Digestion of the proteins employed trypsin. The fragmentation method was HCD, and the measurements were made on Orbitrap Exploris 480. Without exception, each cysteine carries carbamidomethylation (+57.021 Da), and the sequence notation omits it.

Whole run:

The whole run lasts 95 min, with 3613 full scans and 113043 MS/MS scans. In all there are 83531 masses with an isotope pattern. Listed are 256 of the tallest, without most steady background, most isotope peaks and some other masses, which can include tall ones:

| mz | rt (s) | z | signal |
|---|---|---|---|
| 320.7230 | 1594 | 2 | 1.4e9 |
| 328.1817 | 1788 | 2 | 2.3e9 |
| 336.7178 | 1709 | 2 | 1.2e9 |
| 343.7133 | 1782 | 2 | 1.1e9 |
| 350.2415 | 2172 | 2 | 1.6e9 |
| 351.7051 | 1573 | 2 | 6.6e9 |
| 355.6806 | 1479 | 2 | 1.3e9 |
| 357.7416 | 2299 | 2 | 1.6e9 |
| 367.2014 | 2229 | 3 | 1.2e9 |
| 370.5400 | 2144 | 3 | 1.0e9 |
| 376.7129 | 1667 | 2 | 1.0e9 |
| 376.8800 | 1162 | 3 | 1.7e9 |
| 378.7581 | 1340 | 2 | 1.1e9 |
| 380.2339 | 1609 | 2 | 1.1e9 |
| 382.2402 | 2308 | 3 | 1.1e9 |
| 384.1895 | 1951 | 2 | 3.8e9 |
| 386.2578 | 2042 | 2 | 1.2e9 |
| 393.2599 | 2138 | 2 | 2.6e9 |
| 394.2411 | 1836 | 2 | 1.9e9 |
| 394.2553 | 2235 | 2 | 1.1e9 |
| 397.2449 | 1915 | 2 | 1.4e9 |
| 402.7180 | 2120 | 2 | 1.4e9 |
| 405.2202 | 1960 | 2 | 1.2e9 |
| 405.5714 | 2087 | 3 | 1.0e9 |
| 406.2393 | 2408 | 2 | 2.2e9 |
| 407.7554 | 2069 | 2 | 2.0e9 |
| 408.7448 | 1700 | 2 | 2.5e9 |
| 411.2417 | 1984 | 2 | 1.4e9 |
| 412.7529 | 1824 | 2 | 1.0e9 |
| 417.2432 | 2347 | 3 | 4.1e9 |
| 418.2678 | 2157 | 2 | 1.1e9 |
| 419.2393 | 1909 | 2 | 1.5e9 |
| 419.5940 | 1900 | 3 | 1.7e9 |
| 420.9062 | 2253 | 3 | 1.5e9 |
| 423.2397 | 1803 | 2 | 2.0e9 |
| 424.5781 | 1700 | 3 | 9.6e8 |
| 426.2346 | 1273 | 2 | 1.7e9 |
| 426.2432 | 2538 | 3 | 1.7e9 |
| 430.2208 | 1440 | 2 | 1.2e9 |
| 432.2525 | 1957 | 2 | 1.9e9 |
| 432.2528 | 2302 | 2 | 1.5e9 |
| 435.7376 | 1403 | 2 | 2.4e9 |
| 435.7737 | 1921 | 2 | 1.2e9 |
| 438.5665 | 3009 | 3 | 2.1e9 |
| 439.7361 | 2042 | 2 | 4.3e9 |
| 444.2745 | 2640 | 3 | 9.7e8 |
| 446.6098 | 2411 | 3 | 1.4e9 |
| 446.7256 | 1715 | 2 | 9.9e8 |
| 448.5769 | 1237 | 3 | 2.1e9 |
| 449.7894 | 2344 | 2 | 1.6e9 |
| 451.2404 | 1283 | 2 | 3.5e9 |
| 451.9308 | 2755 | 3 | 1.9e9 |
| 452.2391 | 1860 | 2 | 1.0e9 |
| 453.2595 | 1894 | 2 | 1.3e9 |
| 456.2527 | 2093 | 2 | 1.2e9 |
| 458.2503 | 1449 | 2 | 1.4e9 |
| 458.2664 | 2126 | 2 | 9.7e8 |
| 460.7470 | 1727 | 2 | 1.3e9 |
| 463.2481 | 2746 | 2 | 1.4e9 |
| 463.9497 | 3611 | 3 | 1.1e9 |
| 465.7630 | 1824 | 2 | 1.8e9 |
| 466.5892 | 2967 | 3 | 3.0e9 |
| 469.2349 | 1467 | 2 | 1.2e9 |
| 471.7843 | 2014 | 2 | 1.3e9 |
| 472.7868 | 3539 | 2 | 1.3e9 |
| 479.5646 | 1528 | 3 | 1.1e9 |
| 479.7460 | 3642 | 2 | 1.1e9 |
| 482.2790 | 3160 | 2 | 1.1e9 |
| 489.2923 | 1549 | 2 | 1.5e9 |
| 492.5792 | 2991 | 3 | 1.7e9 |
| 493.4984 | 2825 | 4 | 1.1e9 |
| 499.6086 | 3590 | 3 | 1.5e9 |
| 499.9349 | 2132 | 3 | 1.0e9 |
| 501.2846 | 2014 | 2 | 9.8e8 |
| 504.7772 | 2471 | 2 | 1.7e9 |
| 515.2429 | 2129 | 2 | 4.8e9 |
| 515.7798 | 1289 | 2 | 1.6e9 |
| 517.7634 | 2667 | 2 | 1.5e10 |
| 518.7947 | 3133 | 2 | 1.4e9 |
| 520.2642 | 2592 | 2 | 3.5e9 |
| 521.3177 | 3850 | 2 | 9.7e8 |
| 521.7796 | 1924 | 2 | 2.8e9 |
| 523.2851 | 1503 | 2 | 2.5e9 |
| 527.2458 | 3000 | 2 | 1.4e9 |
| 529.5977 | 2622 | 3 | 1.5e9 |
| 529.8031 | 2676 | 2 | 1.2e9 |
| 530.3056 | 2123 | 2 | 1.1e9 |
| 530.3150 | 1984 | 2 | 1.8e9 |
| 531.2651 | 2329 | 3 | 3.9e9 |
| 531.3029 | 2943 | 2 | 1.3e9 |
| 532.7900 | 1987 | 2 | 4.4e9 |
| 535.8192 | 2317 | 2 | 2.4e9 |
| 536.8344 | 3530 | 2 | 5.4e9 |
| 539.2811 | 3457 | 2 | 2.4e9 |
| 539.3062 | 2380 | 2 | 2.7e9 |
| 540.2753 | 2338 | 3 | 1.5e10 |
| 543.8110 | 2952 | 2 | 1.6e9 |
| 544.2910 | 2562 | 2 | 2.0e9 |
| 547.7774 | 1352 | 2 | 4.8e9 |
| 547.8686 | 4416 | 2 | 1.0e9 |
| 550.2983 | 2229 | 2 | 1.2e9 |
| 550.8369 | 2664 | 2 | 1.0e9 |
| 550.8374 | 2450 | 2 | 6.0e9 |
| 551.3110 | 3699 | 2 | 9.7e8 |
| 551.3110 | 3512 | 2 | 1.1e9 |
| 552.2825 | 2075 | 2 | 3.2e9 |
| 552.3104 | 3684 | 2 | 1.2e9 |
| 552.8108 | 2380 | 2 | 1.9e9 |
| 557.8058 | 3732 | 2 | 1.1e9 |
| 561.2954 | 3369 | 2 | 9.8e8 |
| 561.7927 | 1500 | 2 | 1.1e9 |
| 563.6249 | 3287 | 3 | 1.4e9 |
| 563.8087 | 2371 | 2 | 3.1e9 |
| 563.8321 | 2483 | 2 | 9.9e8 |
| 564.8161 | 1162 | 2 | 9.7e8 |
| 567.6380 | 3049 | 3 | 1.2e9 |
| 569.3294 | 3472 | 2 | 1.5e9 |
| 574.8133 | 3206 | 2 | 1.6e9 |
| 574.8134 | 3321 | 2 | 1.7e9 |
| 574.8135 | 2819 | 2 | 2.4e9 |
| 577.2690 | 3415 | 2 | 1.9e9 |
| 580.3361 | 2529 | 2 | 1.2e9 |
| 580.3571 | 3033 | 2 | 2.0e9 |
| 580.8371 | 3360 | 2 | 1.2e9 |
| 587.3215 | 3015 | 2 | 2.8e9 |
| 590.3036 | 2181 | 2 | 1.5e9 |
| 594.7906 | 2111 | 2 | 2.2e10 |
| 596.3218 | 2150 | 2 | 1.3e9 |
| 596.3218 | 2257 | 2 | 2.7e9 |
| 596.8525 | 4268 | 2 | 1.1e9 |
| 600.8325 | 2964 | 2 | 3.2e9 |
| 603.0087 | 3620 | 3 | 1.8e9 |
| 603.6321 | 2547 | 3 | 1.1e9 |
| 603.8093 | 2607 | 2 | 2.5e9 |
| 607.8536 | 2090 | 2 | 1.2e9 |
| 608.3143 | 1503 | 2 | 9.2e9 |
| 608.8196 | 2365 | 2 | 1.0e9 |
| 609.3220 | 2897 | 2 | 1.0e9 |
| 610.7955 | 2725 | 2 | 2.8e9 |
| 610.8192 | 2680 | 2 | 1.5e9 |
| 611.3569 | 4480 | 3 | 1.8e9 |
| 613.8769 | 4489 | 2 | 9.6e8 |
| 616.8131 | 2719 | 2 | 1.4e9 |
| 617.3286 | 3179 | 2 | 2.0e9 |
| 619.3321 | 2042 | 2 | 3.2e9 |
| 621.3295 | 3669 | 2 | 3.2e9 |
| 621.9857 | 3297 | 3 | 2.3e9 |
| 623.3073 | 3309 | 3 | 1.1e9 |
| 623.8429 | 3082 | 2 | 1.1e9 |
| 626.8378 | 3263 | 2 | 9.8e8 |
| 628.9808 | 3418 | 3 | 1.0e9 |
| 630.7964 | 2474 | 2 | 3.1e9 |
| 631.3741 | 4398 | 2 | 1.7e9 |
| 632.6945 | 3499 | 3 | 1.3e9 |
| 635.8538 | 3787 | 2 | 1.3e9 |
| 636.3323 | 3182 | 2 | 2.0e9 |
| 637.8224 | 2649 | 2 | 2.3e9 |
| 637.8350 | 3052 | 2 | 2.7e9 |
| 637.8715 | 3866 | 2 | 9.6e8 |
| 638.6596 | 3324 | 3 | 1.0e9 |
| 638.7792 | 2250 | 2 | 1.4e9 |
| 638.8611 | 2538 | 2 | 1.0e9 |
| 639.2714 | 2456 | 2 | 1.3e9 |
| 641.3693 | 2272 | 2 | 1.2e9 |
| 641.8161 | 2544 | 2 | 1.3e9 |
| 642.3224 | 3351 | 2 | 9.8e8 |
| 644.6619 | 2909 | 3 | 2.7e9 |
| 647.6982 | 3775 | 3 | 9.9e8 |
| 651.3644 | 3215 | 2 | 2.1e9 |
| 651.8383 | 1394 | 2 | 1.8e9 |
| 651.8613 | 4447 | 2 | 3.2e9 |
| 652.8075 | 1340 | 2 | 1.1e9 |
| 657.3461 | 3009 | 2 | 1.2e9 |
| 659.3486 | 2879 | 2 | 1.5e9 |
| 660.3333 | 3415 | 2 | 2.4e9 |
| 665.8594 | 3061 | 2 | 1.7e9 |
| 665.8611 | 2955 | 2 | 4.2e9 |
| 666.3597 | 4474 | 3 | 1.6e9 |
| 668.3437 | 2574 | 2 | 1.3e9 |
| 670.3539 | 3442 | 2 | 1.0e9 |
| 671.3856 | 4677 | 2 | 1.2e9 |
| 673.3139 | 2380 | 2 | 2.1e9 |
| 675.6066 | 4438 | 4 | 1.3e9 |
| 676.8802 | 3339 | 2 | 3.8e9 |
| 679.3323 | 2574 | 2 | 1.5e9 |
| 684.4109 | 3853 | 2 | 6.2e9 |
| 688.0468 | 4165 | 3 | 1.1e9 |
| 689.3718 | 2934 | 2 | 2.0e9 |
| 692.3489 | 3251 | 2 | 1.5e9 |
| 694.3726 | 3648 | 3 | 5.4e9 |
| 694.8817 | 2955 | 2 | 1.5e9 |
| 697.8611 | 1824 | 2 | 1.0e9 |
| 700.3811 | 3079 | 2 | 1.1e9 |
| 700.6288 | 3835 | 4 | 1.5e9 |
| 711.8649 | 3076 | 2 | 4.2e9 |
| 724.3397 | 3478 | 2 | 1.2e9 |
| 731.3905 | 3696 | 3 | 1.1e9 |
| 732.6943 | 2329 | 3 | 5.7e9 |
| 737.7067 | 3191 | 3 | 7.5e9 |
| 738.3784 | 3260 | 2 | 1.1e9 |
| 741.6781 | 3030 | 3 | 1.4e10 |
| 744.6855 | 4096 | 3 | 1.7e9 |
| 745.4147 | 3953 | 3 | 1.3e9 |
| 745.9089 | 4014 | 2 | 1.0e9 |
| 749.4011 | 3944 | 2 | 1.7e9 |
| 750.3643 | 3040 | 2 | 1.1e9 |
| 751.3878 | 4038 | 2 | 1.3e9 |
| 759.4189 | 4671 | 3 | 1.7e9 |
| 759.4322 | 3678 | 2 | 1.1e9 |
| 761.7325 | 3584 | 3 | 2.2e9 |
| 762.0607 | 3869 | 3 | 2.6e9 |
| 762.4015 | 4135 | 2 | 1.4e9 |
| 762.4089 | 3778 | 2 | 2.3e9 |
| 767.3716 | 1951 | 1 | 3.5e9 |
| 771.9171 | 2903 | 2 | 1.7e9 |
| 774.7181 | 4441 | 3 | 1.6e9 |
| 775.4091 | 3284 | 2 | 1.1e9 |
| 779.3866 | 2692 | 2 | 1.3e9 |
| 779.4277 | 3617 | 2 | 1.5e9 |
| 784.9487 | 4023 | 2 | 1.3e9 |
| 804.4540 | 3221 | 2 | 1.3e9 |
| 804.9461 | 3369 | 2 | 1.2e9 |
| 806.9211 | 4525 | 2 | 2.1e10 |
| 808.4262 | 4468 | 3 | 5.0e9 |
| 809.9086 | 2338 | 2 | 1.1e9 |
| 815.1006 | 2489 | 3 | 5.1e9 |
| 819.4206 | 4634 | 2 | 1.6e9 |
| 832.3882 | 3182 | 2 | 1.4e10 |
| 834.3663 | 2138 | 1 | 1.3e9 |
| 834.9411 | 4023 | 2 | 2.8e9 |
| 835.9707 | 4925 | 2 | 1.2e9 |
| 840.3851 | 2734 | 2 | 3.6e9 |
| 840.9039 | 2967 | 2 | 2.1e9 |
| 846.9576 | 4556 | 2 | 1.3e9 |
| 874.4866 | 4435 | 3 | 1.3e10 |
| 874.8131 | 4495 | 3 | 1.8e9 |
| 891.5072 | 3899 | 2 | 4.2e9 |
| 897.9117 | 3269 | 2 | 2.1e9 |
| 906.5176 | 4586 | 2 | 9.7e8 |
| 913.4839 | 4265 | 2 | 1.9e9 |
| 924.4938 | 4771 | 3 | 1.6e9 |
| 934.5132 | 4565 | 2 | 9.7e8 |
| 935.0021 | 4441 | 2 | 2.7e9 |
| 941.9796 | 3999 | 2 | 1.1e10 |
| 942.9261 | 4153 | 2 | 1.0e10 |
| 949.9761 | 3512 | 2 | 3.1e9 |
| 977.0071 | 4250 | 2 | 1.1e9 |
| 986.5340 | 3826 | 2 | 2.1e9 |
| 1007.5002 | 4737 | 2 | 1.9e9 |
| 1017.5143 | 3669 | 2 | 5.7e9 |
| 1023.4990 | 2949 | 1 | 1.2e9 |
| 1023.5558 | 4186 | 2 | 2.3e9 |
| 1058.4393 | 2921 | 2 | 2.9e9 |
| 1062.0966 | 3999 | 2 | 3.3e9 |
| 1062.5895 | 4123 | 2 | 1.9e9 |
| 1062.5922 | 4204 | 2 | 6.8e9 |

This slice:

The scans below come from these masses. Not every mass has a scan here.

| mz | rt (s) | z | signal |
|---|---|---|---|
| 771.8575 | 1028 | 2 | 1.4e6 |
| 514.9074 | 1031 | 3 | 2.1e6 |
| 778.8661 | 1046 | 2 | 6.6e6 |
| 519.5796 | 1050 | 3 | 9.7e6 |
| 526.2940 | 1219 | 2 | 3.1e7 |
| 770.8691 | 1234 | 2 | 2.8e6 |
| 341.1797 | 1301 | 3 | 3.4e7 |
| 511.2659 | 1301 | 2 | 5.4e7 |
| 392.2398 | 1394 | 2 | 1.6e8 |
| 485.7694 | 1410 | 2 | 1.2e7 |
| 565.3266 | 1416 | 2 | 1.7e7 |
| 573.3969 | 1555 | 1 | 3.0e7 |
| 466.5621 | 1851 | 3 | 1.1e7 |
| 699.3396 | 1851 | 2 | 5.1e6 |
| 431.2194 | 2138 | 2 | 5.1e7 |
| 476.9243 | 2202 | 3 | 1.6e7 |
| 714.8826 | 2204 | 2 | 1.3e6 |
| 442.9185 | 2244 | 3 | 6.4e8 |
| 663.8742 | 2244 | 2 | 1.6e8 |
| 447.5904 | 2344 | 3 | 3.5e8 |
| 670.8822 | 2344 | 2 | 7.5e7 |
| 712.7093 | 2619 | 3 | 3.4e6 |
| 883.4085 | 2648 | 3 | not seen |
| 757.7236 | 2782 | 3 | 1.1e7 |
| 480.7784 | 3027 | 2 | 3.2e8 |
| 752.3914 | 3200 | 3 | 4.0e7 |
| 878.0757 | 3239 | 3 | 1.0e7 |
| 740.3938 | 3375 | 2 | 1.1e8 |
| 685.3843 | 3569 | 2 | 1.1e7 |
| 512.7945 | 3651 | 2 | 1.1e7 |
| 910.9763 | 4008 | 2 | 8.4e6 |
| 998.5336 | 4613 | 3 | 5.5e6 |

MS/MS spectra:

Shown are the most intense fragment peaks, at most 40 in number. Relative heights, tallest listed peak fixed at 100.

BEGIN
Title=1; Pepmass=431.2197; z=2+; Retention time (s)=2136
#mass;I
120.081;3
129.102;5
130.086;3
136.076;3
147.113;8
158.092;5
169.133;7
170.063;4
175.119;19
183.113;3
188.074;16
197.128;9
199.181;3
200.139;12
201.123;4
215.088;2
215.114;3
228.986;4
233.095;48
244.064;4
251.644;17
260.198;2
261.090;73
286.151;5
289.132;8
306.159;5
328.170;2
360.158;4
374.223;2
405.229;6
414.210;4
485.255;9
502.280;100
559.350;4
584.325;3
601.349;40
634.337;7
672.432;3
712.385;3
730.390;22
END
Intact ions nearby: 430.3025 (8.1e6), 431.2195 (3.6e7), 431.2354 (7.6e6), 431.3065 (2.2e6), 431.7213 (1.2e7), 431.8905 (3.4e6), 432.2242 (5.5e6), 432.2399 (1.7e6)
Assignments: 158.092 (y1-NH3) | 169.133 (internal VP-CO) | 175.119 (y1) | 197.128 (internal VP) | 233.095 (a2) | 251.644 (y4++) | 261.090 (b2) | 289.132 (y2-NH3) | 306.159 (y2) | 328.170 (internal PVM) | 360.158 (b3) | 405.229 (y3) | 485.255 (y4-NH3) | 502.280 (y4) | 584.325 (y5-NH3) | 601.349 (y5) | 712.385 (y6-H2O) | 730.390 (y6)
Matches:
1) MEVPVMR (0.98)

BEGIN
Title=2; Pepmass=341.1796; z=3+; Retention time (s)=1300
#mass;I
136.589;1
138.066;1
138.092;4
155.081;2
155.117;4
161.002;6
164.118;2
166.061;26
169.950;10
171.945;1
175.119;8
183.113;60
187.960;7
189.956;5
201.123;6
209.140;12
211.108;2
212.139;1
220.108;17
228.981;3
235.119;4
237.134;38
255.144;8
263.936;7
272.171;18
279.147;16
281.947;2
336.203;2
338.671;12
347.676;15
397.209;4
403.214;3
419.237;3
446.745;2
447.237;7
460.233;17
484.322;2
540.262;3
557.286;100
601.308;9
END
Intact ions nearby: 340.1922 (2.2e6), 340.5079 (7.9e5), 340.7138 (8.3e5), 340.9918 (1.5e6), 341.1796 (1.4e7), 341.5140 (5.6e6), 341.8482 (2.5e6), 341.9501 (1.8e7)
Assignments: 136.589 (y2++) | 155.081 (internal PG) | 175.119 (y1) | 201.123 (a2) | 209.140 (internal VH-CO) | 211.108 (b2-H2O) | 235.119 (internal HP) | 237.134 (internal VH) | 255.144 (y2-NH3) | 272.171 (y2) | 279.147 (y5++) | 336.203 (internal VVH) | 347.676 (y6++) | 397.209 (y7++) | 403.214 (y3) | 446.745 (y8++) | 447.237 (b4-H2O) | 460.233 (y4) | 540.262 (y5-NH3) | 557.286 (y5) | 601.308 (b6-H2O)
Matches:
1) EVVHPGMPR (0.99)

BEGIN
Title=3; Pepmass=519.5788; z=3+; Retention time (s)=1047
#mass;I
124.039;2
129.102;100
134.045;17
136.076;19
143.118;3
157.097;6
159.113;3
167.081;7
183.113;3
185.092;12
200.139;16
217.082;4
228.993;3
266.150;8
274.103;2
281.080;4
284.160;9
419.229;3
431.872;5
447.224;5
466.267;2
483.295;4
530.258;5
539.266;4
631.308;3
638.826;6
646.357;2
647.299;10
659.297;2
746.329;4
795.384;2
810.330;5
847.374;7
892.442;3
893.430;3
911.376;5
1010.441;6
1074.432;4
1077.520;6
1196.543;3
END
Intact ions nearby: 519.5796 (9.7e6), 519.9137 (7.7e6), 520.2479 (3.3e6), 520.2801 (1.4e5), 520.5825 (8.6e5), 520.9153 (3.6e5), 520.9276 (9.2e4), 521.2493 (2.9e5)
Assignments: 134.045 (y1) | 136.076 (imm Y) | 183.113 (b2-NH3) | 200.139 (b2) | 217.082 (y2-CH4SO) | 266.150 (internal PSV-H2O) | 274.103 (y3-CH4SO) | 281.080 (y2) | 284.160 (internal PSV) | 447.224 (internal PSVY) | 466.267 (b5-NH3) | 483.295 (b5) | 638.826 (b12++) | 646.357 (b6) | 659.297 (y6-CH4SO) | 746.329 (y7-CH4SO) | 810.330 (y7) | 847.374 (y8-CH4SO) | 911.376 (y8) | 1010.441 (y9-CH4SO) | 1074.432 (y9) | 1196.543 (y11-CH4SO)
Matches:
1) AKPSVYTSK(me)DQGM(ox)D (0.25)
2) AKPSVYTSKD(me)QGM(ox)D (0.15)
The doubt is over which residue is modified.

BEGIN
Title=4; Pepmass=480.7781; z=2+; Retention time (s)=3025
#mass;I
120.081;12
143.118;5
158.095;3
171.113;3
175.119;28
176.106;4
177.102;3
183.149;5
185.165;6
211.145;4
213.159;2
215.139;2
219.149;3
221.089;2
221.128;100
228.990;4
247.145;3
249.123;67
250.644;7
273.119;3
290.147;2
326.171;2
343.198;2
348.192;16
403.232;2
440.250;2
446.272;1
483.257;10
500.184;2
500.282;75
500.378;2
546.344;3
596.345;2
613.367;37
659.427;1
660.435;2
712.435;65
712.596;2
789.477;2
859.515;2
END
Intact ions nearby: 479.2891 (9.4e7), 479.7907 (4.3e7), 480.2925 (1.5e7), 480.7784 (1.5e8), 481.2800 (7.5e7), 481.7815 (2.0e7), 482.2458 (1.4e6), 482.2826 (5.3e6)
Assignments: 120.081 (imm F) | 158.095 (y1-NH3) | 175.119 (y1) | 183.149 (internal IP-CO) | 185.165 (internal VI-CO) | 211.145 (internal IP) | 213.159 (internal VI) | 219.149 (internal FV-CO) | 221.128 (a2) | 247.145 (internal FV) | 249.123 (b2) | 250.644 (y4++) | 273.119 (y2-NH3) | 290.147 (y2) | 326.171 (internal PID) | 348.192 (b3) | 403.232 (y3) | 483.257 (y4-NH3) | 500.282 (y4) | 596.345 (y5-NH3) | 613.367 (y5) | 712.435 (y6)
Matches:
1) TFVIPIDR (0.99)

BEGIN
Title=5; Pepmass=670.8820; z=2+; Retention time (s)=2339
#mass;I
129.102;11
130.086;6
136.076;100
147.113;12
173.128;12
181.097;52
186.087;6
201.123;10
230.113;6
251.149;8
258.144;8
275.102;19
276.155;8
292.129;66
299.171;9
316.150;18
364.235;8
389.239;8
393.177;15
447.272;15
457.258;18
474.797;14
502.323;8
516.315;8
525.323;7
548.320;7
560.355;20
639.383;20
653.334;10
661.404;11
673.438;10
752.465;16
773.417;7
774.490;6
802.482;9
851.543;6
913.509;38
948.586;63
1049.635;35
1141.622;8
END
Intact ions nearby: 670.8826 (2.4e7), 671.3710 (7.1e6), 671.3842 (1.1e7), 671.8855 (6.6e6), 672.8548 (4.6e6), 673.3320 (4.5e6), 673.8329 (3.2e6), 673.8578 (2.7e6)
Assignments: no assignments
Matches: no confident match

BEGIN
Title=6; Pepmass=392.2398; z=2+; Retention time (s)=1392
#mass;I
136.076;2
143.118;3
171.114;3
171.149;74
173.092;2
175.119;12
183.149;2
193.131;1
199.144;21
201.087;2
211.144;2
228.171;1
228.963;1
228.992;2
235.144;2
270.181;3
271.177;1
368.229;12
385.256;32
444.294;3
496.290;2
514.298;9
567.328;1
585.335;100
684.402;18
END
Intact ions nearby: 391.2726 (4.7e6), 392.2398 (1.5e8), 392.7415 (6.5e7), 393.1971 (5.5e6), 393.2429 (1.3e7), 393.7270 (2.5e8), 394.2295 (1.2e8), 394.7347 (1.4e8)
Assignments: 143.118 (internal VA-CO) | 171.114 (internal VA) | 171.149 (a2) | 173.092 (internal AE-CO) | 175.119 (y1) | 183.149 (internal PL-CO) | 199.144 (b2) | 201.087 (internal AE) | 211.144 (internal PL) | 270.181 (b3) | 271.177 (y2-NH3) | 368.229 (y3-NH3) | 385.256 (y3) | 496.290 (y4-H2O) | 514.298 (y4) | 567.328 (y5-H2O) | 585.335 (y5) | 684.402 (y6)
Matches:
1) VVAEPLR (0.98)

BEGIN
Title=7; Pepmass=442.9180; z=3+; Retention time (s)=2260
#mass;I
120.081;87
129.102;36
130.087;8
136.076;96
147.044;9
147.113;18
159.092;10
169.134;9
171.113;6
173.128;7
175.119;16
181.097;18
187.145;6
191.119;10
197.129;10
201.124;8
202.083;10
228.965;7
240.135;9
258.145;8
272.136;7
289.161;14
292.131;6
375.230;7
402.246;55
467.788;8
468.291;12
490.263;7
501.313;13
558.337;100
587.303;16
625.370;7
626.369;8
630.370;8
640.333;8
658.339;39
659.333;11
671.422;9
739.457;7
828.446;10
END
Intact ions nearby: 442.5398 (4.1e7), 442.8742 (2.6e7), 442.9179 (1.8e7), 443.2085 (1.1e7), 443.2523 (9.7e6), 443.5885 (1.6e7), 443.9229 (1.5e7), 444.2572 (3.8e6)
Assignments: 129.102 (y1-H2O) | 130.087 (y1-NH3) | 136.076 (imm Y) | 147.113 (y1) | 258.145 (y2-H2O) | 292.131 (b2) | 375.230 (y3) | 467.788 (y8++) | 625.370 (y5)
Matches:
1) YQTPVIHLVEK (0.99)

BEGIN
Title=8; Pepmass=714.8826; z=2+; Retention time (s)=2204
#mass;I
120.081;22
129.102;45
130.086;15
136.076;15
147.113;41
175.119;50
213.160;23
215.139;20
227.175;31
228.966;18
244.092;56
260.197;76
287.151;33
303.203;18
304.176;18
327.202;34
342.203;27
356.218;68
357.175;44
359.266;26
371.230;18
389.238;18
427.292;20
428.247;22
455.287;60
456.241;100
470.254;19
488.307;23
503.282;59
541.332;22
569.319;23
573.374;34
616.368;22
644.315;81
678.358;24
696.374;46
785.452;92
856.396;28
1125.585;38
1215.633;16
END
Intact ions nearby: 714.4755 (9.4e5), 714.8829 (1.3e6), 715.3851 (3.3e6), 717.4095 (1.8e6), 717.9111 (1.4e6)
Assignments: 120.081 (imm F) | 175.119 (y1) | 287.151 (b2-NH3) | 304.176 (b2) | 573.374 (y5) | 644.315 (b5) | 785.452 (y7) | 856.396 (b7) | 1125.585 (y10)
Matches:
1) FRPQDPDLTAIR (0.90)

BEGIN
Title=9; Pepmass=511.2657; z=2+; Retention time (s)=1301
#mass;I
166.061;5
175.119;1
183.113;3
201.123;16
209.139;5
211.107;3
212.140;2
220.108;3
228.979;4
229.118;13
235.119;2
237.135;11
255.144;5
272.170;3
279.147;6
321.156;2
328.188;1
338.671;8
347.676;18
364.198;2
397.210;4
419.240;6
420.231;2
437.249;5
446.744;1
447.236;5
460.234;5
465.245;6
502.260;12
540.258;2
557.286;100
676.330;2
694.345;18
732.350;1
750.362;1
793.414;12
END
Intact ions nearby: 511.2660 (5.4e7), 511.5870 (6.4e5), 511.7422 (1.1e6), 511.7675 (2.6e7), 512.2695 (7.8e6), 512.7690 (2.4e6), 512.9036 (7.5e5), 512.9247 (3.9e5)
Same neutral mass as scan 2, at another charge and at about the same time. Recurring here: that scan's y1, y2, y4, y5, y5++, y6++, y7++ and y8++.
Assignments: 175.119 (y1) | 201.123 (a2) | 209.139 (internal VH-CO) | 211.107 (b2-H2O) | 229.118 (b2) | 235.119 (internal HP) | 237.135 (internal VH) | 255.144 (y2-NH3) | 272.170 (y2) | 279.147 (y5++) | 328.188 (b3) | 347.676 (y6++) | 397.210 (y7++) | 437.249 (a4) | 446.744 (y8++) | 447.236 (b4-H2O) | 460.234 (y4) | 465.245 (b4) | 502.260 (prec-H2O++) | 540.258 (y5-NH3) | 557.286 (y5) | 694.345 (y6) | 732.350 (b7-H2O) | 750.362 (b7) | 793.414 (y7)
Matches:
1) EVVHPGMPR (0.99)

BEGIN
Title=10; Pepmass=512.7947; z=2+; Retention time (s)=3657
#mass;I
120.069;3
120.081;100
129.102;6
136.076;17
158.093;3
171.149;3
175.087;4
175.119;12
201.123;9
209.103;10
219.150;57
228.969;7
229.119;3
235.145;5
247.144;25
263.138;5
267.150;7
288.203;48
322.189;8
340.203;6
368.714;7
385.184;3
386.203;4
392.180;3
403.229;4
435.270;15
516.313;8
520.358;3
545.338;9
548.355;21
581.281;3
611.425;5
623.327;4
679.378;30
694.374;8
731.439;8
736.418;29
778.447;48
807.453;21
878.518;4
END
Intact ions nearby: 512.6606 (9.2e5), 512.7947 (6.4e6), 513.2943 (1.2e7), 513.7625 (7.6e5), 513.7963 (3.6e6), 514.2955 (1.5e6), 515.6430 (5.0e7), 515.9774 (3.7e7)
Assignments: 120.081 (imm F) | 136.076 (imm Y) | 158.093 (y1-NH3) | 175.119 (y1) | 201.123 (internal LD-CO) | 219.150 (a2) | 229.119 (internal LD) | 235.145 (internal VY-CO) | 247.144 (b2) | 263.138 (internal VY) | 288.203 (y2) | 386.203 (y3-NH3) | 392.180 (internal YLD) | 403.229 (y3) | 516.313 (y4) | 679.378 (y5) | 778.447 (y6)
Matches:
1) FVVYLDLR (0.99)

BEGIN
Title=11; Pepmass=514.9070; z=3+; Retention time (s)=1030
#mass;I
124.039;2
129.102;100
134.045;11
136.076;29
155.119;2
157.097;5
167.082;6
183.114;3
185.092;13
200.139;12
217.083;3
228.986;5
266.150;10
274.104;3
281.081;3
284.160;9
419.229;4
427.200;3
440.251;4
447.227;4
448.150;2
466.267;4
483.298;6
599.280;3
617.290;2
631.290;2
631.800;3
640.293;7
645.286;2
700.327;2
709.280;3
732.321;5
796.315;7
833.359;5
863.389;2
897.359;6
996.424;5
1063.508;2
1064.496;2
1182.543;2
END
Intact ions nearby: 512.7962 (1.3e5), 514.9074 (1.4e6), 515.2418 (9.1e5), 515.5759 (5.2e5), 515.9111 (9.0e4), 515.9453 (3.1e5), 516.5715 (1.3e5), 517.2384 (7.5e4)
Assignments: 134.045 (y1) | 136.076 (imm Y) | 183.114 (b2-NH3) | 200.139 (b2) | 217.083 (y2-CH4SO) | 266.150 (internal PSV-H2O) | 274.104 (y3-CH4SO) | 281.081 (y2) | 284.160 (internal PSV) | 448.150 (y4-H2O) | 466.267 (b5-NH3) | 483.298 (b5) | 645.286 (y6-CH4SO) | 709.280 (y6) | 796.315 (y7) | 833.359 (y8-CH4SO) | 897.359 (y8) | 996.424 (y9-CH4SO)
Matches:
1) AKPSVYTSKDQGM(ox)D (0.99)

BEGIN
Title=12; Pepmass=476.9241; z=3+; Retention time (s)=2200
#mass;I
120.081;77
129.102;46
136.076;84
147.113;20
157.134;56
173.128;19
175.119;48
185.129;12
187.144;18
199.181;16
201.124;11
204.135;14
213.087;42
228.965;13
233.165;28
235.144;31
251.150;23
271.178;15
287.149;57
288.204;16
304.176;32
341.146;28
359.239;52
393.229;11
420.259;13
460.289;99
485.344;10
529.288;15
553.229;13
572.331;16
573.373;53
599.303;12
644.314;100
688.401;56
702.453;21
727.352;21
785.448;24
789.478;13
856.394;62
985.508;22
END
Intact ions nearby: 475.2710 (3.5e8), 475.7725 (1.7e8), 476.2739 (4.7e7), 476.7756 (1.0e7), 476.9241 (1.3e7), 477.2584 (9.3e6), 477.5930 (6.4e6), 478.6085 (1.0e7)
Same neutral mass as scan 8, in a different charge state and at about the same time. Shared peaks include that scan's b2, b5, b7, y1, y5 and y7.
Assignments: 120.081 (imm F) | 157.134 (internal AI-CO) | 175.119 (y1) | 185.129 (internal AI) | 213.087 (internal DP) | 271.178 (y2-NH3) | 287.149 (b2-NH3) | 288.204 (y2) | 304.176 (b2) | 341.146 (internal PQD) | 359.239 (y3) | 393.229 (y7++) | 460.289 (y4) | 529.288 (b4) | 573.373 (y5) | 644.314 (b5) | 688.401 (y6) | 785.448 (y7) | 856.394 (b7)
Matches:
1) FRPQDPDLTAIR (0.99)

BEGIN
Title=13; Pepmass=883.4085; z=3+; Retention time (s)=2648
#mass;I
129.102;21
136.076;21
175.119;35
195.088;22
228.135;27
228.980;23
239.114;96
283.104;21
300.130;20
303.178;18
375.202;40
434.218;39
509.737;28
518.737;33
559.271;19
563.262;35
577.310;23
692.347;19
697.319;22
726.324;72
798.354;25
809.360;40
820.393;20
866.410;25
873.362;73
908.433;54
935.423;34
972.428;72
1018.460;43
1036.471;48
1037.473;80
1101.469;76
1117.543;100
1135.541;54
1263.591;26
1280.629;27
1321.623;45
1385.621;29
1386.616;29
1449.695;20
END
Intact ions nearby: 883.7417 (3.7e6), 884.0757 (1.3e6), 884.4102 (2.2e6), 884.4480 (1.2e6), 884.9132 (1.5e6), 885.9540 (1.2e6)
Assignments: 136.076 (imm Y) | 175.119 (y1) | 228.135 (internal VQ) | 239.114 (b2) | 300.130 (internal QGN) | 303.178 (y2) | 434.218 (y3) | 509.737 (b9-H2O++) | 518.737 (b9++) | 559.271 (b10-H2O++) | 563.262 (y4) | 577.310 (b5) | 697.319 (internal PLQDQD) | 726.324 (y5) | 809.360 (y6-CH4SO) | 820.393 (b7) | 873.362 (y6) | 908.433 (y7-CH4SO) | 935.423 (b8) | 972.428 (y7) | 1018.460 (b9-H2O) | 1036.471 (b9) | 1037.473 (y8-CH4SO) | 1101.469 (y8) | 1135.541 (b10) | 1263.591 (b11) | 1321.623 (y11-CH4SO) | 1385.621 (y11) | 1386.616 (y11 13C)
Matches:
1) THPLQDQDTVQGNLEVM(ox)YEMQR (0.99)

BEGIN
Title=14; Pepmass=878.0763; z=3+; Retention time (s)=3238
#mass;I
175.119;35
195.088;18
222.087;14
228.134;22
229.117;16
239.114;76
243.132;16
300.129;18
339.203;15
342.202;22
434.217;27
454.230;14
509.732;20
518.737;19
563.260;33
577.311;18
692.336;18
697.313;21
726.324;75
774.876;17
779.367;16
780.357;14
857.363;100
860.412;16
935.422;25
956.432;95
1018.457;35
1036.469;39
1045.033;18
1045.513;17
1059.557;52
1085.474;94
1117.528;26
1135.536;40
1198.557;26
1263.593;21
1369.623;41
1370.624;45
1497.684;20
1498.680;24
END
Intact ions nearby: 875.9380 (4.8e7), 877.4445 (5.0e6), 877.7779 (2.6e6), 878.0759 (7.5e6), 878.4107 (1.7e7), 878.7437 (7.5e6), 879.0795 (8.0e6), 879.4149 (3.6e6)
Compared with scan 13, this peptide measures about 16.00 Da lighter. Recurring here: scan 13's b9, b9++, b10, b11, y1, y3, y4 and y5. Moved by the same mass: scan 13's y6 to 857.363, y7 to 956.432, y8 to 1085.474, y11 to 1369.623.
Assignments: 175.119 (y1) | 228.134 (internal VQ) | 229.117 (internal EV) | 239.114 (b2) | 243.132 (internal LE) | 300.129 (internal QGN) | 339.203 (internal PLQ) | 342.202 (internal LEV) | 434.217 (y3) | 454.230 (internal PLQD) | 509.732 (b9-H2O++) | 518.737 (b9++) | 563.260 (y4) | 577.311 (b5) | 692.336 (b6) | 697.313 (internal PLQDQD) | 726.324 (y5) | 857.363 (y6) | 935.422 (b8) | 956.432 (y7) | 1018.457 (b9-H2O) | 1036.469 (b9) | 1085.474 (y8) | 1117.528 (b10-H2O) | 1135.536 (b10) | 1198.557 (y9) | 1263.593 (b11) | 1369.623 (y11) | 1370.624 (y11 13C) | 1497.684 (y12) | 1498.680 (y12 13C)
Matches:
1) THPLQDQDTVQGNLEVMYEMQR (0.99)

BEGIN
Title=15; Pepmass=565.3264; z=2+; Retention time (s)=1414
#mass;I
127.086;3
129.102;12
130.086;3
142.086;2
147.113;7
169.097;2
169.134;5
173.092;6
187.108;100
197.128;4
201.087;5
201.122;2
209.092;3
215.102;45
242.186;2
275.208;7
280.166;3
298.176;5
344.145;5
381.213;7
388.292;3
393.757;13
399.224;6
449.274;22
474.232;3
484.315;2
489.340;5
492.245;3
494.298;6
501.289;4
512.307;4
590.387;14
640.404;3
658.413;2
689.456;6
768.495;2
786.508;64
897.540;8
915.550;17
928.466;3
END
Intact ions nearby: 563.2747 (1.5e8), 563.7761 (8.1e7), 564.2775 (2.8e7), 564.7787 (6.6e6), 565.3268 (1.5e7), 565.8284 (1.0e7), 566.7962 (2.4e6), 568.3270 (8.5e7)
Assignments: 129.102 (y1-H2O) | 130.086 (y1-NH3) | 147.113 (y1) | 169.134 (internal PV-CO) | 187.108 (a2) | 197.128 (internal PV) | 201.122 (internal VT) | 215.102 (b2) | 242.186 (internal IK) | 275.208 (y2) | 280.166 (internal PVT-H2O) | 298.176 (internal PVT) | 344.145 (b3) | 388.292 (y3) | 393.757 (y7++) | 399.224 (internal PVTT) | 449.274 (y8-H2O++) | 489.340 (y4) | 512.307 (internal PVTTI) | 590.387 (y5) | 640.404 (internal PVTTIK) | 689.456 (y6) | 768.495 (y7-H2O) | 786.508 (y7) | 897.540 (y8-H2O) | 915.550 (y8)
Matches:
1) DVEPVTTIKK (0.99)

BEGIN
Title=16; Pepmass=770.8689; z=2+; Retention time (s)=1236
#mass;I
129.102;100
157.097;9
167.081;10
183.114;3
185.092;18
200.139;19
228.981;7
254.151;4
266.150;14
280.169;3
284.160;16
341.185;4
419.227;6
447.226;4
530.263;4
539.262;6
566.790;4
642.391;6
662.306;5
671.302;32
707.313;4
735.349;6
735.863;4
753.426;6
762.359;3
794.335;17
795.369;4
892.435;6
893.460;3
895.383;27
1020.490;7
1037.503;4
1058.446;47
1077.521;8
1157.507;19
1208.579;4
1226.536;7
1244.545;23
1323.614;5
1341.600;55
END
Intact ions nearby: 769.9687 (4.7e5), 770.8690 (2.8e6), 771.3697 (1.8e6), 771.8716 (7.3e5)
Assignments: 157.097 (internal PS-CO) | 167.081 (internal PS-H2O) | 183.114 (b2-NH3) | 185.092 (internal PS) | 200.139 (b2) | 266.150 (internal PSV-H2O) | 280.169 (b3-NH3) | 284.160 (internal PSV) | 447.226 (internal PSVY) | 671.302 (y12++) | 735.349 (y13++) | 762.359 (prec-NH3++) | 794.335 (y7) | 895.383 (y8) | 1058.446 (y9) | 1157.507 (y10) | 1226.536 (y11-H2O) | 1244.545 (y11) | 1341.600 (y12)
Matches:
1) AKPSVYTSK(me)DQGMD (0.35)
2) AKPSVYTSKD(me)QGMD (0.25)
3) AKPSVYTSKDQGMD(me) (0.25)
The doubt is over which residue is modified.

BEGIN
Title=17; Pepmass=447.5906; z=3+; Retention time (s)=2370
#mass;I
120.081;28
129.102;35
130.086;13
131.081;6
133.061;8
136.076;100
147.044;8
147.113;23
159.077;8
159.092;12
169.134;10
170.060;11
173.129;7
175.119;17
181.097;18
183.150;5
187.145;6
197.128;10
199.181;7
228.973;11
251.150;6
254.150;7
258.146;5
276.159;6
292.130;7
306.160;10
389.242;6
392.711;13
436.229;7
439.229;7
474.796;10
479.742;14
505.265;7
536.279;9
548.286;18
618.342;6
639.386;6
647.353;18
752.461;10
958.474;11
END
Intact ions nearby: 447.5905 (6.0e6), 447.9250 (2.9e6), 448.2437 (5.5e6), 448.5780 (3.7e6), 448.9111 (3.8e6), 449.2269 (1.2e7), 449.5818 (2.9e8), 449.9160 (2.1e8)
Assignments: no assignments
Matches: unassigned

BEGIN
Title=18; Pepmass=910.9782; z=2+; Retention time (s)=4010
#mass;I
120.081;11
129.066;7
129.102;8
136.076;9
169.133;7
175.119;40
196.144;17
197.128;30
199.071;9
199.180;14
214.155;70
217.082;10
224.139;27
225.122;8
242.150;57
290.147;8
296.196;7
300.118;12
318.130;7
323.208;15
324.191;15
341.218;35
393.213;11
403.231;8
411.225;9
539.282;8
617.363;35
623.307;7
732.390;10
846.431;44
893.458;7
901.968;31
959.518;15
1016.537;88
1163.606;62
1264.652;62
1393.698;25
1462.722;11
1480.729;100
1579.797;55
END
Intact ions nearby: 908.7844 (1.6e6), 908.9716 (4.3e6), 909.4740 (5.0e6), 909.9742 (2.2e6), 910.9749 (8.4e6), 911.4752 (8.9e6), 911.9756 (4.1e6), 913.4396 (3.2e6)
Assignments: 120.081 (imm F) | 175.119 (y1) | 199.071 (internal SE-H2O) | 214.155 (a2) | 217.082 (internal SE) | 224.139 (b2-H2O) | 225.122 (b2-NH3) | 242.150 (b2) | 290.147 (y2) | 300.118 (internal SET-H2O) | 318.130 (internal SET) | 323.208 (b3-H2O) | 324.191 (b3-NH3) | 341.218 (b3) | 403.231 (y3) | 411.225 (b4-NH3) | 539.282 (b5-H2O) | 617.363 (y5) | 732.390 (y6) | 846.431 (y7) | 901.968 (prec-H2O++) | 959.518 (y8) | 1016.537 (y9) | 1163.606 (y10) | 1264.652 (y11) | 1393.698 (y12) | 1462.722 (y13-H2O) | 1480.729 (y13) | 1579.797 (y14)
Matches:
1) QLVSETFGINDTLLDR (0.90)

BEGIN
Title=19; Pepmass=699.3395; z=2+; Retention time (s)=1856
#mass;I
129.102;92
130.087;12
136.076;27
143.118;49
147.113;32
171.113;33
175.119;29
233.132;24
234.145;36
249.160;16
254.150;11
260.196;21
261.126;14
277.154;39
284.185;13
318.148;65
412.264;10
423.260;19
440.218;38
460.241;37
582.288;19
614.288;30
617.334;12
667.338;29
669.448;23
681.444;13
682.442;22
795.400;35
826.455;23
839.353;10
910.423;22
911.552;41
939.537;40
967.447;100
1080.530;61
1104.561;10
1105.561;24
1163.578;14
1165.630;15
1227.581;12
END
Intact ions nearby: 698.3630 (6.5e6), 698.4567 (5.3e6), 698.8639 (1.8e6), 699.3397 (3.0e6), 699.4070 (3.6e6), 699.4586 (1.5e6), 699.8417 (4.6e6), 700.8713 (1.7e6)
Assignments: 129.102 (y1-H2O) | 130.087 (y1-NH3) | 143.118 (a2) | 147.113 (y1) | 171.113 (b2) | 254.150 (b3-CH4SO) | 318.148 (b3) | 582.288 (y10-CH4SO++) | 614.288 (y10++) | 667.338 (prec-CH4SO++) | 795.400 (y6) | 910.423 (y7) | 967.447 (y8) | 1080.530 (y9)
Matches:
1) GIM(ox)LGDSEEFRK (0.99)

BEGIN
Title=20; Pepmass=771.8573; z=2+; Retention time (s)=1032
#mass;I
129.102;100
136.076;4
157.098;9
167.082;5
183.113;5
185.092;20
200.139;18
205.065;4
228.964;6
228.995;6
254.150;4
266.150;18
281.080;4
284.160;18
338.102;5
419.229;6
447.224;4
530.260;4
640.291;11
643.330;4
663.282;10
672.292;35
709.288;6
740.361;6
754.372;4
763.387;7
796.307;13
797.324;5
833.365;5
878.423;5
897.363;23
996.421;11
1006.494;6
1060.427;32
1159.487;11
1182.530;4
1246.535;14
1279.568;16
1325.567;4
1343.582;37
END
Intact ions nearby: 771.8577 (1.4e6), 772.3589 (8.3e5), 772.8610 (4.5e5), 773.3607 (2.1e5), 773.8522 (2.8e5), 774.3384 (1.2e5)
The same neutral mass as scan 11, in a different charge state and at about the same time. Recurring here: that scan's b2, y2, y6, y7 and y8.
Assignments: 136.076 (imm Y) | 157.098 (internal PS-CO) | 167.082 (internal PS-H2O) | 183.113 (b2-NH3) | 185.092 (internal PS) | 200.139 (b2) | 205.065 (internal GM(ox)) | 266.150 (internal PSV-H2O) | 281.080 (y2) | 284.160 (internal PSV) | 338.102 (y3) | 447.224 (internal PSVY) | 640.291 (y12-CH4SO++) | 663.282 (y12-H2O++) | 672.292 (y12++) | 709.288 (y6) | 796.307 (y7) | 833.365 (y8-CH4SO) | 897.363 (y8) | 1060.427 (y9) | 1159.487 (y10) | 1182.530 (y11-CH4SO) | 1246.535 (y11) | 1325.567 (y12-H2O) | 1343.582 (y12)
Matches:
1) AKPSVYTSKDQGM(ox)D (0.99)

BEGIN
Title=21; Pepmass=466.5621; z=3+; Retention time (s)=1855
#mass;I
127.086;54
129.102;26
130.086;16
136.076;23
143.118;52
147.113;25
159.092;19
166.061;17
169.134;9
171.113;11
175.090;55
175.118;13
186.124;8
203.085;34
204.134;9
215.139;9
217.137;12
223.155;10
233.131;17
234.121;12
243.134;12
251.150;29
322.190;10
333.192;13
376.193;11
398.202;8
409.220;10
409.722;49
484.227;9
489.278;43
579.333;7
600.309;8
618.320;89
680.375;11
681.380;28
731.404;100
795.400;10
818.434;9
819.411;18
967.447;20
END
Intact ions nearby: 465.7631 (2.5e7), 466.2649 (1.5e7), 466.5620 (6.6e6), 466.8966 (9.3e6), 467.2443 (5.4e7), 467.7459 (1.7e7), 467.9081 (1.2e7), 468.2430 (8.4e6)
Same neutral mass as scan 19, at another charge and at about the same time. Recurring here: that scan's b2, y1, y6 and y8.
Assignments: 129.102 (y1-H2O) | 130.086 (y1-NH3) | 143.118 (a2) | 147.113 (y1) | 171.113 (b2) | 398.202 (y6++) | 484.227 (y8++) | 795.400 (y6) | 967.447 (y8)
Matches:
1) GIM(ox)LGDSEEFRK (0.90)

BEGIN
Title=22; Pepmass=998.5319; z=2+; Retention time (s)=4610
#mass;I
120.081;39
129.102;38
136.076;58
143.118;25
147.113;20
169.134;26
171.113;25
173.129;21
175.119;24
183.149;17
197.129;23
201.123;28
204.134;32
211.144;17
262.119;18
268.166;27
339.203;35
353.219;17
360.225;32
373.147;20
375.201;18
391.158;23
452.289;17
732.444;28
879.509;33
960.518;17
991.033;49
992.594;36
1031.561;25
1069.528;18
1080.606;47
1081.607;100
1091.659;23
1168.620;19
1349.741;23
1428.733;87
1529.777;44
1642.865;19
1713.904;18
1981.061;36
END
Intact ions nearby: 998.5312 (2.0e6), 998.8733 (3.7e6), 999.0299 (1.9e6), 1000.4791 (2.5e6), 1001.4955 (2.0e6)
Assignments: no assignments
Matches: no confident match

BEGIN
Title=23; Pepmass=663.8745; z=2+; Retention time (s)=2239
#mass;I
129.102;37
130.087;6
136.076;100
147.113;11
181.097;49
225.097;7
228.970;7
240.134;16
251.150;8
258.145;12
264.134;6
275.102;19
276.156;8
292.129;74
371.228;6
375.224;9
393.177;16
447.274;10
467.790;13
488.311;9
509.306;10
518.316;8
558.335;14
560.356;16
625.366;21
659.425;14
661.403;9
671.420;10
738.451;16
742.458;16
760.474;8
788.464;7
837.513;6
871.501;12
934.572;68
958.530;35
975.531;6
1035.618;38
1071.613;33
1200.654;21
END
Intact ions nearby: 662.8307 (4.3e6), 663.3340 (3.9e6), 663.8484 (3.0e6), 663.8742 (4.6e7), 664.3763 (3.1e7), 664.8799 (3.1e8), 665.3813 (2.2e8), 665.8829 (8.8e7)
Same neutral mass as scan 7, in a different charge state and at about the same time. Recurring here: scan 7's b2, y1, y3, y5 and y8++.
Assignments: 129.102 (y1-H2O) | 130.087 (y1-NH3) | 136.076 (imm Y) | 147.113 (y1) | 251.150 (internal IH) | 258.145 (y2-H2O) | 264.134 (a2) | 275.102 (b2-NH3) | 276.156 (y2) | 292.129 (b2) | 375.224 (y3) | 393.177 (b3) | 447.274 (internal PVIH) | 467.790 (y8++) | 488.311 (y4) | 509.306 (y9-H2O++) | 518.316 (y9++) | 560.356 (internal PVIHL) | 625.366 (y5) | 659.425 (internal PVIHLV) | 738.451 (y6) | 837.513 (y7) | 934.572 (y8) | 1035.618 (y9)
Matches:
1) YQTPVIHLVEK (0.99)

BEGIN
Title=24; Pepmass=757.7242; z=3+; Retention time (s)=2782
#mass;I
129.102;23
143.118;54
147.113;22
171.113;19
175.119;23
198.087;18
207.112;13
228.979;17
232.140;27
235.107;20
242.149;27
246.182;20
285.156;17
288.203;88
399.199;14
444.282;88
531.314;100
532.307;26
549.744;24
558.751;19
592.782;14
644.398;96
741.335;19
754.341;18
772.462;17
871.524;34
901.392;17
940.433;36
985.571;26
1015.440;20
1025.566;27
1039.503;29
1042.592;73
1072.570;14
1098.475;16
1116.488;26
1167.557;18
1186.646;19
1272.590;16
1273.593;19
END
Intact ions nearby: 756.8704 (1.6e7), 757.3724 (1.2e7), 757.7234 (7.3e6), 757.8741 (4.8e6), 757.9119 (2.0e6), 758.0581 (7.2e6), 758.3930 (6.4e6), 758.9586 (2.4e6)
Assignments: 129.102 (y1-H2O) | 143.118 (a2) | 147.113 (y1) | 171.113 (b2) | 246.182 (y2) | 285.156 (b3) | 399.199 (internal LGNN) | 444.282 (y4) | 531.314 (y5) | 549.744 (b10-H2O++) | 558.751 (b10++) | 644.398 (y6) | 871.524 (y8) | 901.392 (b8) | 985.571 (y9) | 1015.440 (b9) | 1025.566 (y10-NH3) | 1042.592 (y10) | 1098.475 (b10-H2O) | 1116.488 (b10)
Matches:
1) GLNM(ox)GHQFNTLGNNLISPTVK (0.99)

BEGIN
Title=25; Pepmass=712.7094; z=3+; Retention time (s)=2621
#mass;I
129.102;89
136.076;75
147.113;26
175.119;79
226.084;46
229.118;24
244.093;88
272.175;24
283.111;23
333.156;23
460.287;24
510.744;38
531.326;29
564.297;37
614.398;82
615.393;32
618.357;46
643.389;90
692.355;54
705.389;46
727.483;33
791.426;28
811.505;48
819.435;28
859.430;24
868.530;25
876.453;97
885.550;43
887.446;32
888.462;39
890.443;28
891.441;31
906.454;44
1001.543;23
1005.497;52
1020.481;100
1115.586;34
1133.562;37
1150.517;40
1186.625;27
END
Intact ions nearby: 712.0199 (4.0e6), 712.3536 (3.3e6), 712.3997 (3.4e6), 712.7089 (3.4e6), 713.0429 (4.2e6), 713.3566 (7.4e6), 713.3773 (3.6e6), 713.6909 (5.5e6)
Assignments: 136.076 (imm Y) | 175.119 (y1) | 272.175 (y2) | 564.297 (b4) | 614.398 (y5) | 692.355 (b5) | 727.483 (y6) | 791.426 (b6) | 811.505 (y7-NH3) | 868.530 (y8-NH3) | 885.550 (y8) | 906.454 (b7) | 1150.517 (b9)
Matches:
1) RYMLQVDEDTGTITIKPR (0.99)

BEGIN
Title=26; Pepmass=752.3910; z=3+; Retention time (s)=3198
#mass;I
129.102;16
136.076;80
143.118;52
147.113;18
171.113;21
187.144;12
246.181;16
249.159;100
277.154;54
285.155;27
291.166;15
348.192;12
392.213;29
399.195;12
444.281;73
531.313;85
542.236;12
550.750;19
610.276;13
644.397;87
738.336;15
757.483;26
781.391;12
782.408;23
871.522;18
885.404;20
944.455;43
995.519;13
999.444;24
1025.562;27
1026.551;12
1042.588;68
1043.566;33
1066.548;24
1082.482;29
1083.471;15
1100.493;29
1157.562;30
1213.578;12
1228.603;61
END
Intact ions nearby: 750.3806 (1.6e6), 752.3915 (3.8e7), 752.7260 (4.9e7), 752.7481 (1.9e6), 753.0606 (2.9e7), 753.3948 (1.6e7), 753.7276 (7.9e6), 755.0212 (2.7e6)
Against scan 24, the neutral mass is about 16.00 Da lighter. The peaks in common include scan 24's b3, y1, y2, y4, y5, y6, y8 and y10. Moved by the same mass, divided by the ion's charge: that scan's b8 to 885.404, b9 to 999.444, b10 to 1100.493, b10++ to 550.750.
Assignments: 129.102 (y1-H2O) | 143.118 (a2) | 147.113 (y1) | 171.113 (b2) | 246.181 (y2) | 285.155 (b3) | 399.195 (internal LGNN) | 444.281 (y4) | 531.313 (y5) | 542.236 (b10-NH3++) | 550.750 (b10++) | 610.276 (b6) | 644.397 (y6) | 738.336 (b7) | 757.483 (y7) | 871.522 (y8) | 885.404 (b8) | 999.444 (b9) | 1025.562 (y10-NH3) | 1042.588 (y10) | 1082.482 (b10-H2O) | 1083.471 (b10-NH3) | 1100.493 (b10) | 1213.578 (b11)
Matches:
1) GLNMGHQFNTLGNNLISPTVK (0.99)

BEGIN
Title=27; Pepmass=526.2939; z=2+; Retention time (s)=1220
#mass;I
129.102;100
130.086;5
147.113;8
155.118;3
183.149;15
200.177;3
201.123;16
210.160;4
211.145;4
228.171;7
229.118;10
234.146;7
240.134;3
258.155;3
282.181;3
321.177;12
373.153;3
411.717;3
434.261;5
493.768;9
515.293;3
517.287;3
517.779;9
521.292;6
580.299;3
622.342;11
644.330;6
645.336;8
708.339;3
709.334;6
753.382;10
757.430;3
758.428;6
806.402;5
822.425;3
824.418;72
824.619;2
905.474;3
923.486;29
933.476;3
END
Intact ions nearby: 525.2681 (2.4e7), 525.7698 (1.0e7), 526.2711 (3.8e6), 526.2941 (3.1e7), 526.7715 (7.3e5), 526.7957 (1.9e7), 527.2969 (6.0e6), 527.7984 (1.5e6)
Assignments: 129.102 (y1-H2O) | 130.086 (y1-NH3) | 147.113 (y1) | 200.177 (a2) | 201.123 (internal SL) | 210.160 (b2-H2O) | 211.145 (b2-NH3) | 228.171 (b2) | 234.146 (y2) | 282.181 (b3-NH3) | 321.177 (y3) | 434.261 (y4) | 517.287 (prec-H2O++) | 517.779 (prec-NH3++) | 521.292 (y5) | 622.342 (y6) | 753.382 (y7) | 806.402 (y8-H2O) | 824.418 (y8) | 905.474 (b9) | 923.486 (y9)
Matches:
1) KVAMTSLSSK (0.99)

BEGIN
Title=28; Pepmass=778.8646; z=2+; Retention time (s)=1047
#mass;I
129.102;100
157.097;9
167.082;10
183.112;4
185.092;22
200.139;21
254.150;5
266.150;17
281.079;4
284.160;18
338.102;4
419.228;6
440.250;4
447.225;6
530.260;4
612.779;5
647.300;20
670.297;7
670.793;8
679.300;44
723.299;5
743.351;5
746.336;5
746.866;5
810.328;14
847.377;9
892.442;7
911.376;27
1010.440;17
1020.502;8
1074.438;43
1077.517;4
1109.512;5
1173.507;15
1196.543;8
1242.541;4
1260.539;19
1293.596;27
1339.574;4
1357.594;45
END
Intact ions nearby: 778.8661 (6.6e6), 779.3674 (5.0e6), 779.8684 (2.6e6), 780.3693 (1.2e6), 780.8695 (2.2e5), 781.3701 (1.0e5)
Against scan 20, this peptide measures about 14.01 Da heavier. Shared peaks include that scan's b2, y2 and y3. Moved by the same mass: scan 20's y6 to 723.299, y7 to 810.328, y8 to 911.376, y9 to 1074.438, y10 to 1173.507.
Assignments: 157.097 (internal PS-CO) | 167.082 (internal PS-H2O) | 183.112 (b2-NH3) | 185.092 (internal PS) | 200.139 (b2) | 266.150 (internal PSV-H2O) | 281.079 (y2) | 284.160 (internal PSV) | 338.102 (y3) | 447.225 (internal PSVY) | 647.300 (y12-CH4SO++) | 670.297 (y12-H2O++) | 670.793 (y12-NH3++) | 679.300 (y12++) | 723.299 (y6) | 743.351 (y13++) | 746.336 (y7-CH4SO) | 746.866 (prec-CH4SO++) | 810.328 (y7) | 847.377 (y8-CH4SO) | 911.376 (y8) | 1010.440 (y9-CH4SO) | 1074.438 (y9) | 1109.512 (y10-CH4SO) | 1173.507 (y10) | 1196.543 (y11-CH4SO) | 1242.541 (y11-H2O) | 1260.539 (y11) | 1293.596 (y12-CH4SO) | 1339.574 (y12-H2O) | 1357.594 (y12)
Matches:
1) AKPSVYTSK(me)DQGM(ox)D (0.55)
2) AKPSVYTSKD(me)QGM(ox)D (0.35)
The doubt is over which residue is modified.

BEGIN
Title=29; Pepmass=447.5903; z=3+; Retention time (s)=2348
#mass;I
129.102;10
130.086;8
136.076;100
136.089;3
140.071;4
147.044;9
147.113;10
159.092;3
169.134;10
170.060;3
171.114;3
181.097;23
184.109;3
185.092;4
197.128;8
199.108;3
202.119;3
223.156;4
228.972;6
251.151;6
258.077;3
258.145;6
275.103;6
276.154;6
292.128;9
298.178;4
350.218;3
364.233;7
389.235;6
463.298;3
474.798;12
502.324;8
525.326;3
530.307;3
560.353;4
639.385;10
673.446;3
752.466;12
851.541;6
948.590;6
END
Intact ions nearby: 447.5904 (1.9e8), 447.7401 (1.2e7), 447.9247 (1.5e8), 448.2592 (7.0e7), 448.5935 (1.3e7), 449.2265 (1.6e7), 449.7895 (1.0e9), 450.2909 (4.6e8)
Assignments: no assignments
Matches: no reliable match

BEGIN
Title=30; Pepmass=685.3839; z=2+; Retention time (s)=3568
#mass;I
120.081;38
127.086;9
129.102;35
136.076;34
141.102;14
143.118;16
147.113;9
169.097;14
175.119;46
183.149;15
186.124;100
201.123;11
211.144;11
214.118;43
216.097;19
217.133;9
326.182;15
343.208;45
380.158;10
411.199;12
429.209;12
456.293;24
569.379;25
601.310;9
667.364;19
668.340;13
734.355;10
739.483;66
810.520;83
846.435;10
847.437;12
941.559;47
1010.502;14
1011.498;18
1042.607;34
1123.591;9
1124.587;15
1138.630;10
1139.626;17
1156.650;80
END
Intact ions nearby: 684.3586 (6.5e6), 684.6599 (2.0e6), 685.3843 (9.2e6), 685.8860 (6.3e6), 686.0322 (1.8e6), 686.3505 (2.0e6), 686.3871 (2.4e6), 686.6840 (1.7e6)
Assignments: 141.102 (internal PA-CO) | 169.097 (internal PA) | 175.119 (y1) | 183.149 (internal LP-CO) | 186.124 (a2) | 211.144 (internal LP) | 214.118 (b2) | 216.097 (internal NT) | 326.182 (y3-NH3) | 343.208 (y3) | 411.199 (b4-H2O) | 429.209 (b4) | 456.293 (y4) | 569.379 (y5) | 739.483 (y7) | 810.520 (y8) | 941.559 (y9) | 1042.607 (y10) | 1138.630 (y11-H2O) | 1139.626 (y11-NH3) | 1156.650 (y11)
Matches:
1) NVNTMAGLLLPAR (0.99)

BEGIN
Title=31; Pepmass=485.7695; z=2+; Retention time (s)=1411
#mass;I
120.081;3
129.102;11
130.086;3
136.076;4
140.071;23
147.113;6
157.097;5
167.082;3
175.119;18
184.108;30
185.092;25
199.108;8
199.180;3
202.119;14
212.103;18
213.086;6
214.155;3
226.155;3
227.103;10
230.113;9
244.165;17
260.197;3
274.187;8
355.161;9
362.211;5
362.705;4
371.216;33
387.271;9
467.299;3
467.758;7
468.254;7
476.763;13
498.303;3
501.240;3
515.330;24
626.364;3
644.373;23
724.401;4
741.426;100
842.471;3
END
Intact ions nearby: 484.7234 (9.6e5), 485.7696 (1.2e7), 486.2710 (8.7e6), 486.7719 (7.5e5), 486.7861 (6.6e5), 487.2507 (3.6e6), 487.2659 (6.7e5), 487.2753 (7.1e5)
Assignments: 175.119 (y1) | 199.108 (internal TP) | 202.119 (a2) | 212.103 (b2-H2O) | 213.086 (b2-NH3) | 227.103 (internal PE) | 230.113 (b2) | 274.187 (y2) | 355.161 (internal PEQ) | 362.211 (y6-H2O++) | 362.705 (y6-NH3++) | 371.216 (y6++) | 387.271 (y3) | 476.763 (prec-H2O++) | 498.303 (y4-NH3) | 515.330 (y4) | 626.364 (y5-H2O) | 644.373 (y5) | 724.401 (y6-NH3) | 741.426 (y6) | 842.471 (y7)
Matches:
1) QTPEQIVR (0.99)

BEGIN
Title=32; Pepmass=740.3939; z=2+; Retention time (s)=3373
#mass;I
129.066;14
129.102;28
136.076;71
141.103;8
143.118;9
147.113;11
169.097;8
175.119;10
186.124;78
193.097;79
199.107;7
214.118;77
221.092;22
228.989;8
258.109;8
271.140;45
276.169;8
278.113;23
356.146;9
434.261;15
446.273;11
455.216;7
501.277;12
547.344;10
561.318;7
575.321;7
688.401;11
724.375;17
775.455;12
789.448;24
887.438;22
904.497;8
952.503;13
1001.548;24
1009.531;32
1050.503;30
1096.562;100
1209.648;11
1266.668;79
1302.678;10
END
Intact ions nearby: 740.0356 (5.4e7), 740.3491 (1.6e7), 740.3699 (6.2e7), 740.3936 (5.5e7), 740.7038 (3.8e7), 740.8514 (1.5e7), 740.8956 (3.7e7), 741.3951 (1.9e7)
Assignments: 136.076 (imm Y) | 175.119 (y1) | 186.124 (a2) | 193.097 (internal GY-CO) | 214.118 (b2) | 221.092 (internal GY) | 271.140 (b3) | 446.273 (y4) | 575.321 (y5) | 688.401 (y6) | 789.448 (y7) | 952.503 (y8) | 1009.531 (y9) | 1096.562 (y10) | 1209.648 (y11) | 1266.668 (y12)
Matches:
1) NVGISGYTLETLGR (0.99)

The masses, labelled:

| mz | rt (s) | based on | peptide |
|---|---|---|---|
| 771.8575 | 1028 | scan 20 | AKPSVYTSKDQGM(ox)D |
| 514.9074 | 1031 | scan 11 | AKPSVYTSKDQGM(ox)D |
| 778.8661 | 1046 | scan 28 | AKPSVYTSK(me)DQGM(ox)D (site uncertain) |
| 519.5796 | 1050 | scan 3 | AKPSVYTSK(me)DQGM(ox)D (only a guess) |
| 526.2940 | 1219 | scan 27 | KVAMTSLSSK |
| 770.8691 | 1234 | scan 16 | AKPSVYTSK(me)DQGMD (site uncertain) |
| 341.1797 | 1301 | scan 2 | EVVHPGMPR |
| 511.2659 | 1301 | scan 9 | EVVHPGMPR |
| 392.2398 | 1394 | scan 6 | VVAEPLR |
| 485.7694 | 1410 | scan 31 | QTPEQIVR |
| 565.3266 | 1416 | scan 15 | DVEPVTTIKK |
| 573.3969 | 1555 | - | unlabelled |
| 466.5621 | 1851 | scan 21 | GIM(ox)LGDSEEFRK |
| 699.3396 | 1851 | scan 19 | GIM(ox)LGDSEEFRK |
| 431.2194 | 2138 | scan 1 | MEVPVMR |
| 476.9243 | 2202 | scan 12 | FRPQDPDLTAIR |
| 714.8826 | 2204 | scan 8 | FRPQDPDLTAIR |
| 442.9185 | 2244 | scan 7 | YQTPVIHLVEK |
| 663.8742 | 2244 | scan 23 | YQTPVIHLVEK |
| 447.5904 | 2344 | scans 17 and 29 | unlabelled |
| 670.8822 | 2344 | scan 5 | unlabelled |
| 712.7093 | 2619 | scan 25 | RYMLQVDEDTGTITIKPR |
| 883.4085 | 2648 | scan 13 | THPLQDQDTVQGNLEVM(ox)YEMQR |
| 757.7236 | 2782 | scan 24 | GLNM(ox)GHQFNTLGNNLISPTVK |
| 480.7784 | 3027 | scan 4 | TFVIPIDR |
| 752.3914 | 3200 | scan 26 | GLNMGHQFNTLGNNLISPTVK |
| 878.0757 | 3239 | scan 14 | THPLQDQDTVQGNLEVMYEMQR |
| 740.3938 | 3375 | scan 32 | NVGISGYTLETLGR |
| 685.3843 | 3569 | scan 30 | NVNTMAGLLLPAR |
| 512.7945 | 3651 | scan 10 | FVVYLDLR |
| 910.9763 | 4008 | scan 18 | QLVSETFGINDTLLDR |
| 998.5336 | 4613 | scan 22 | unlabelled |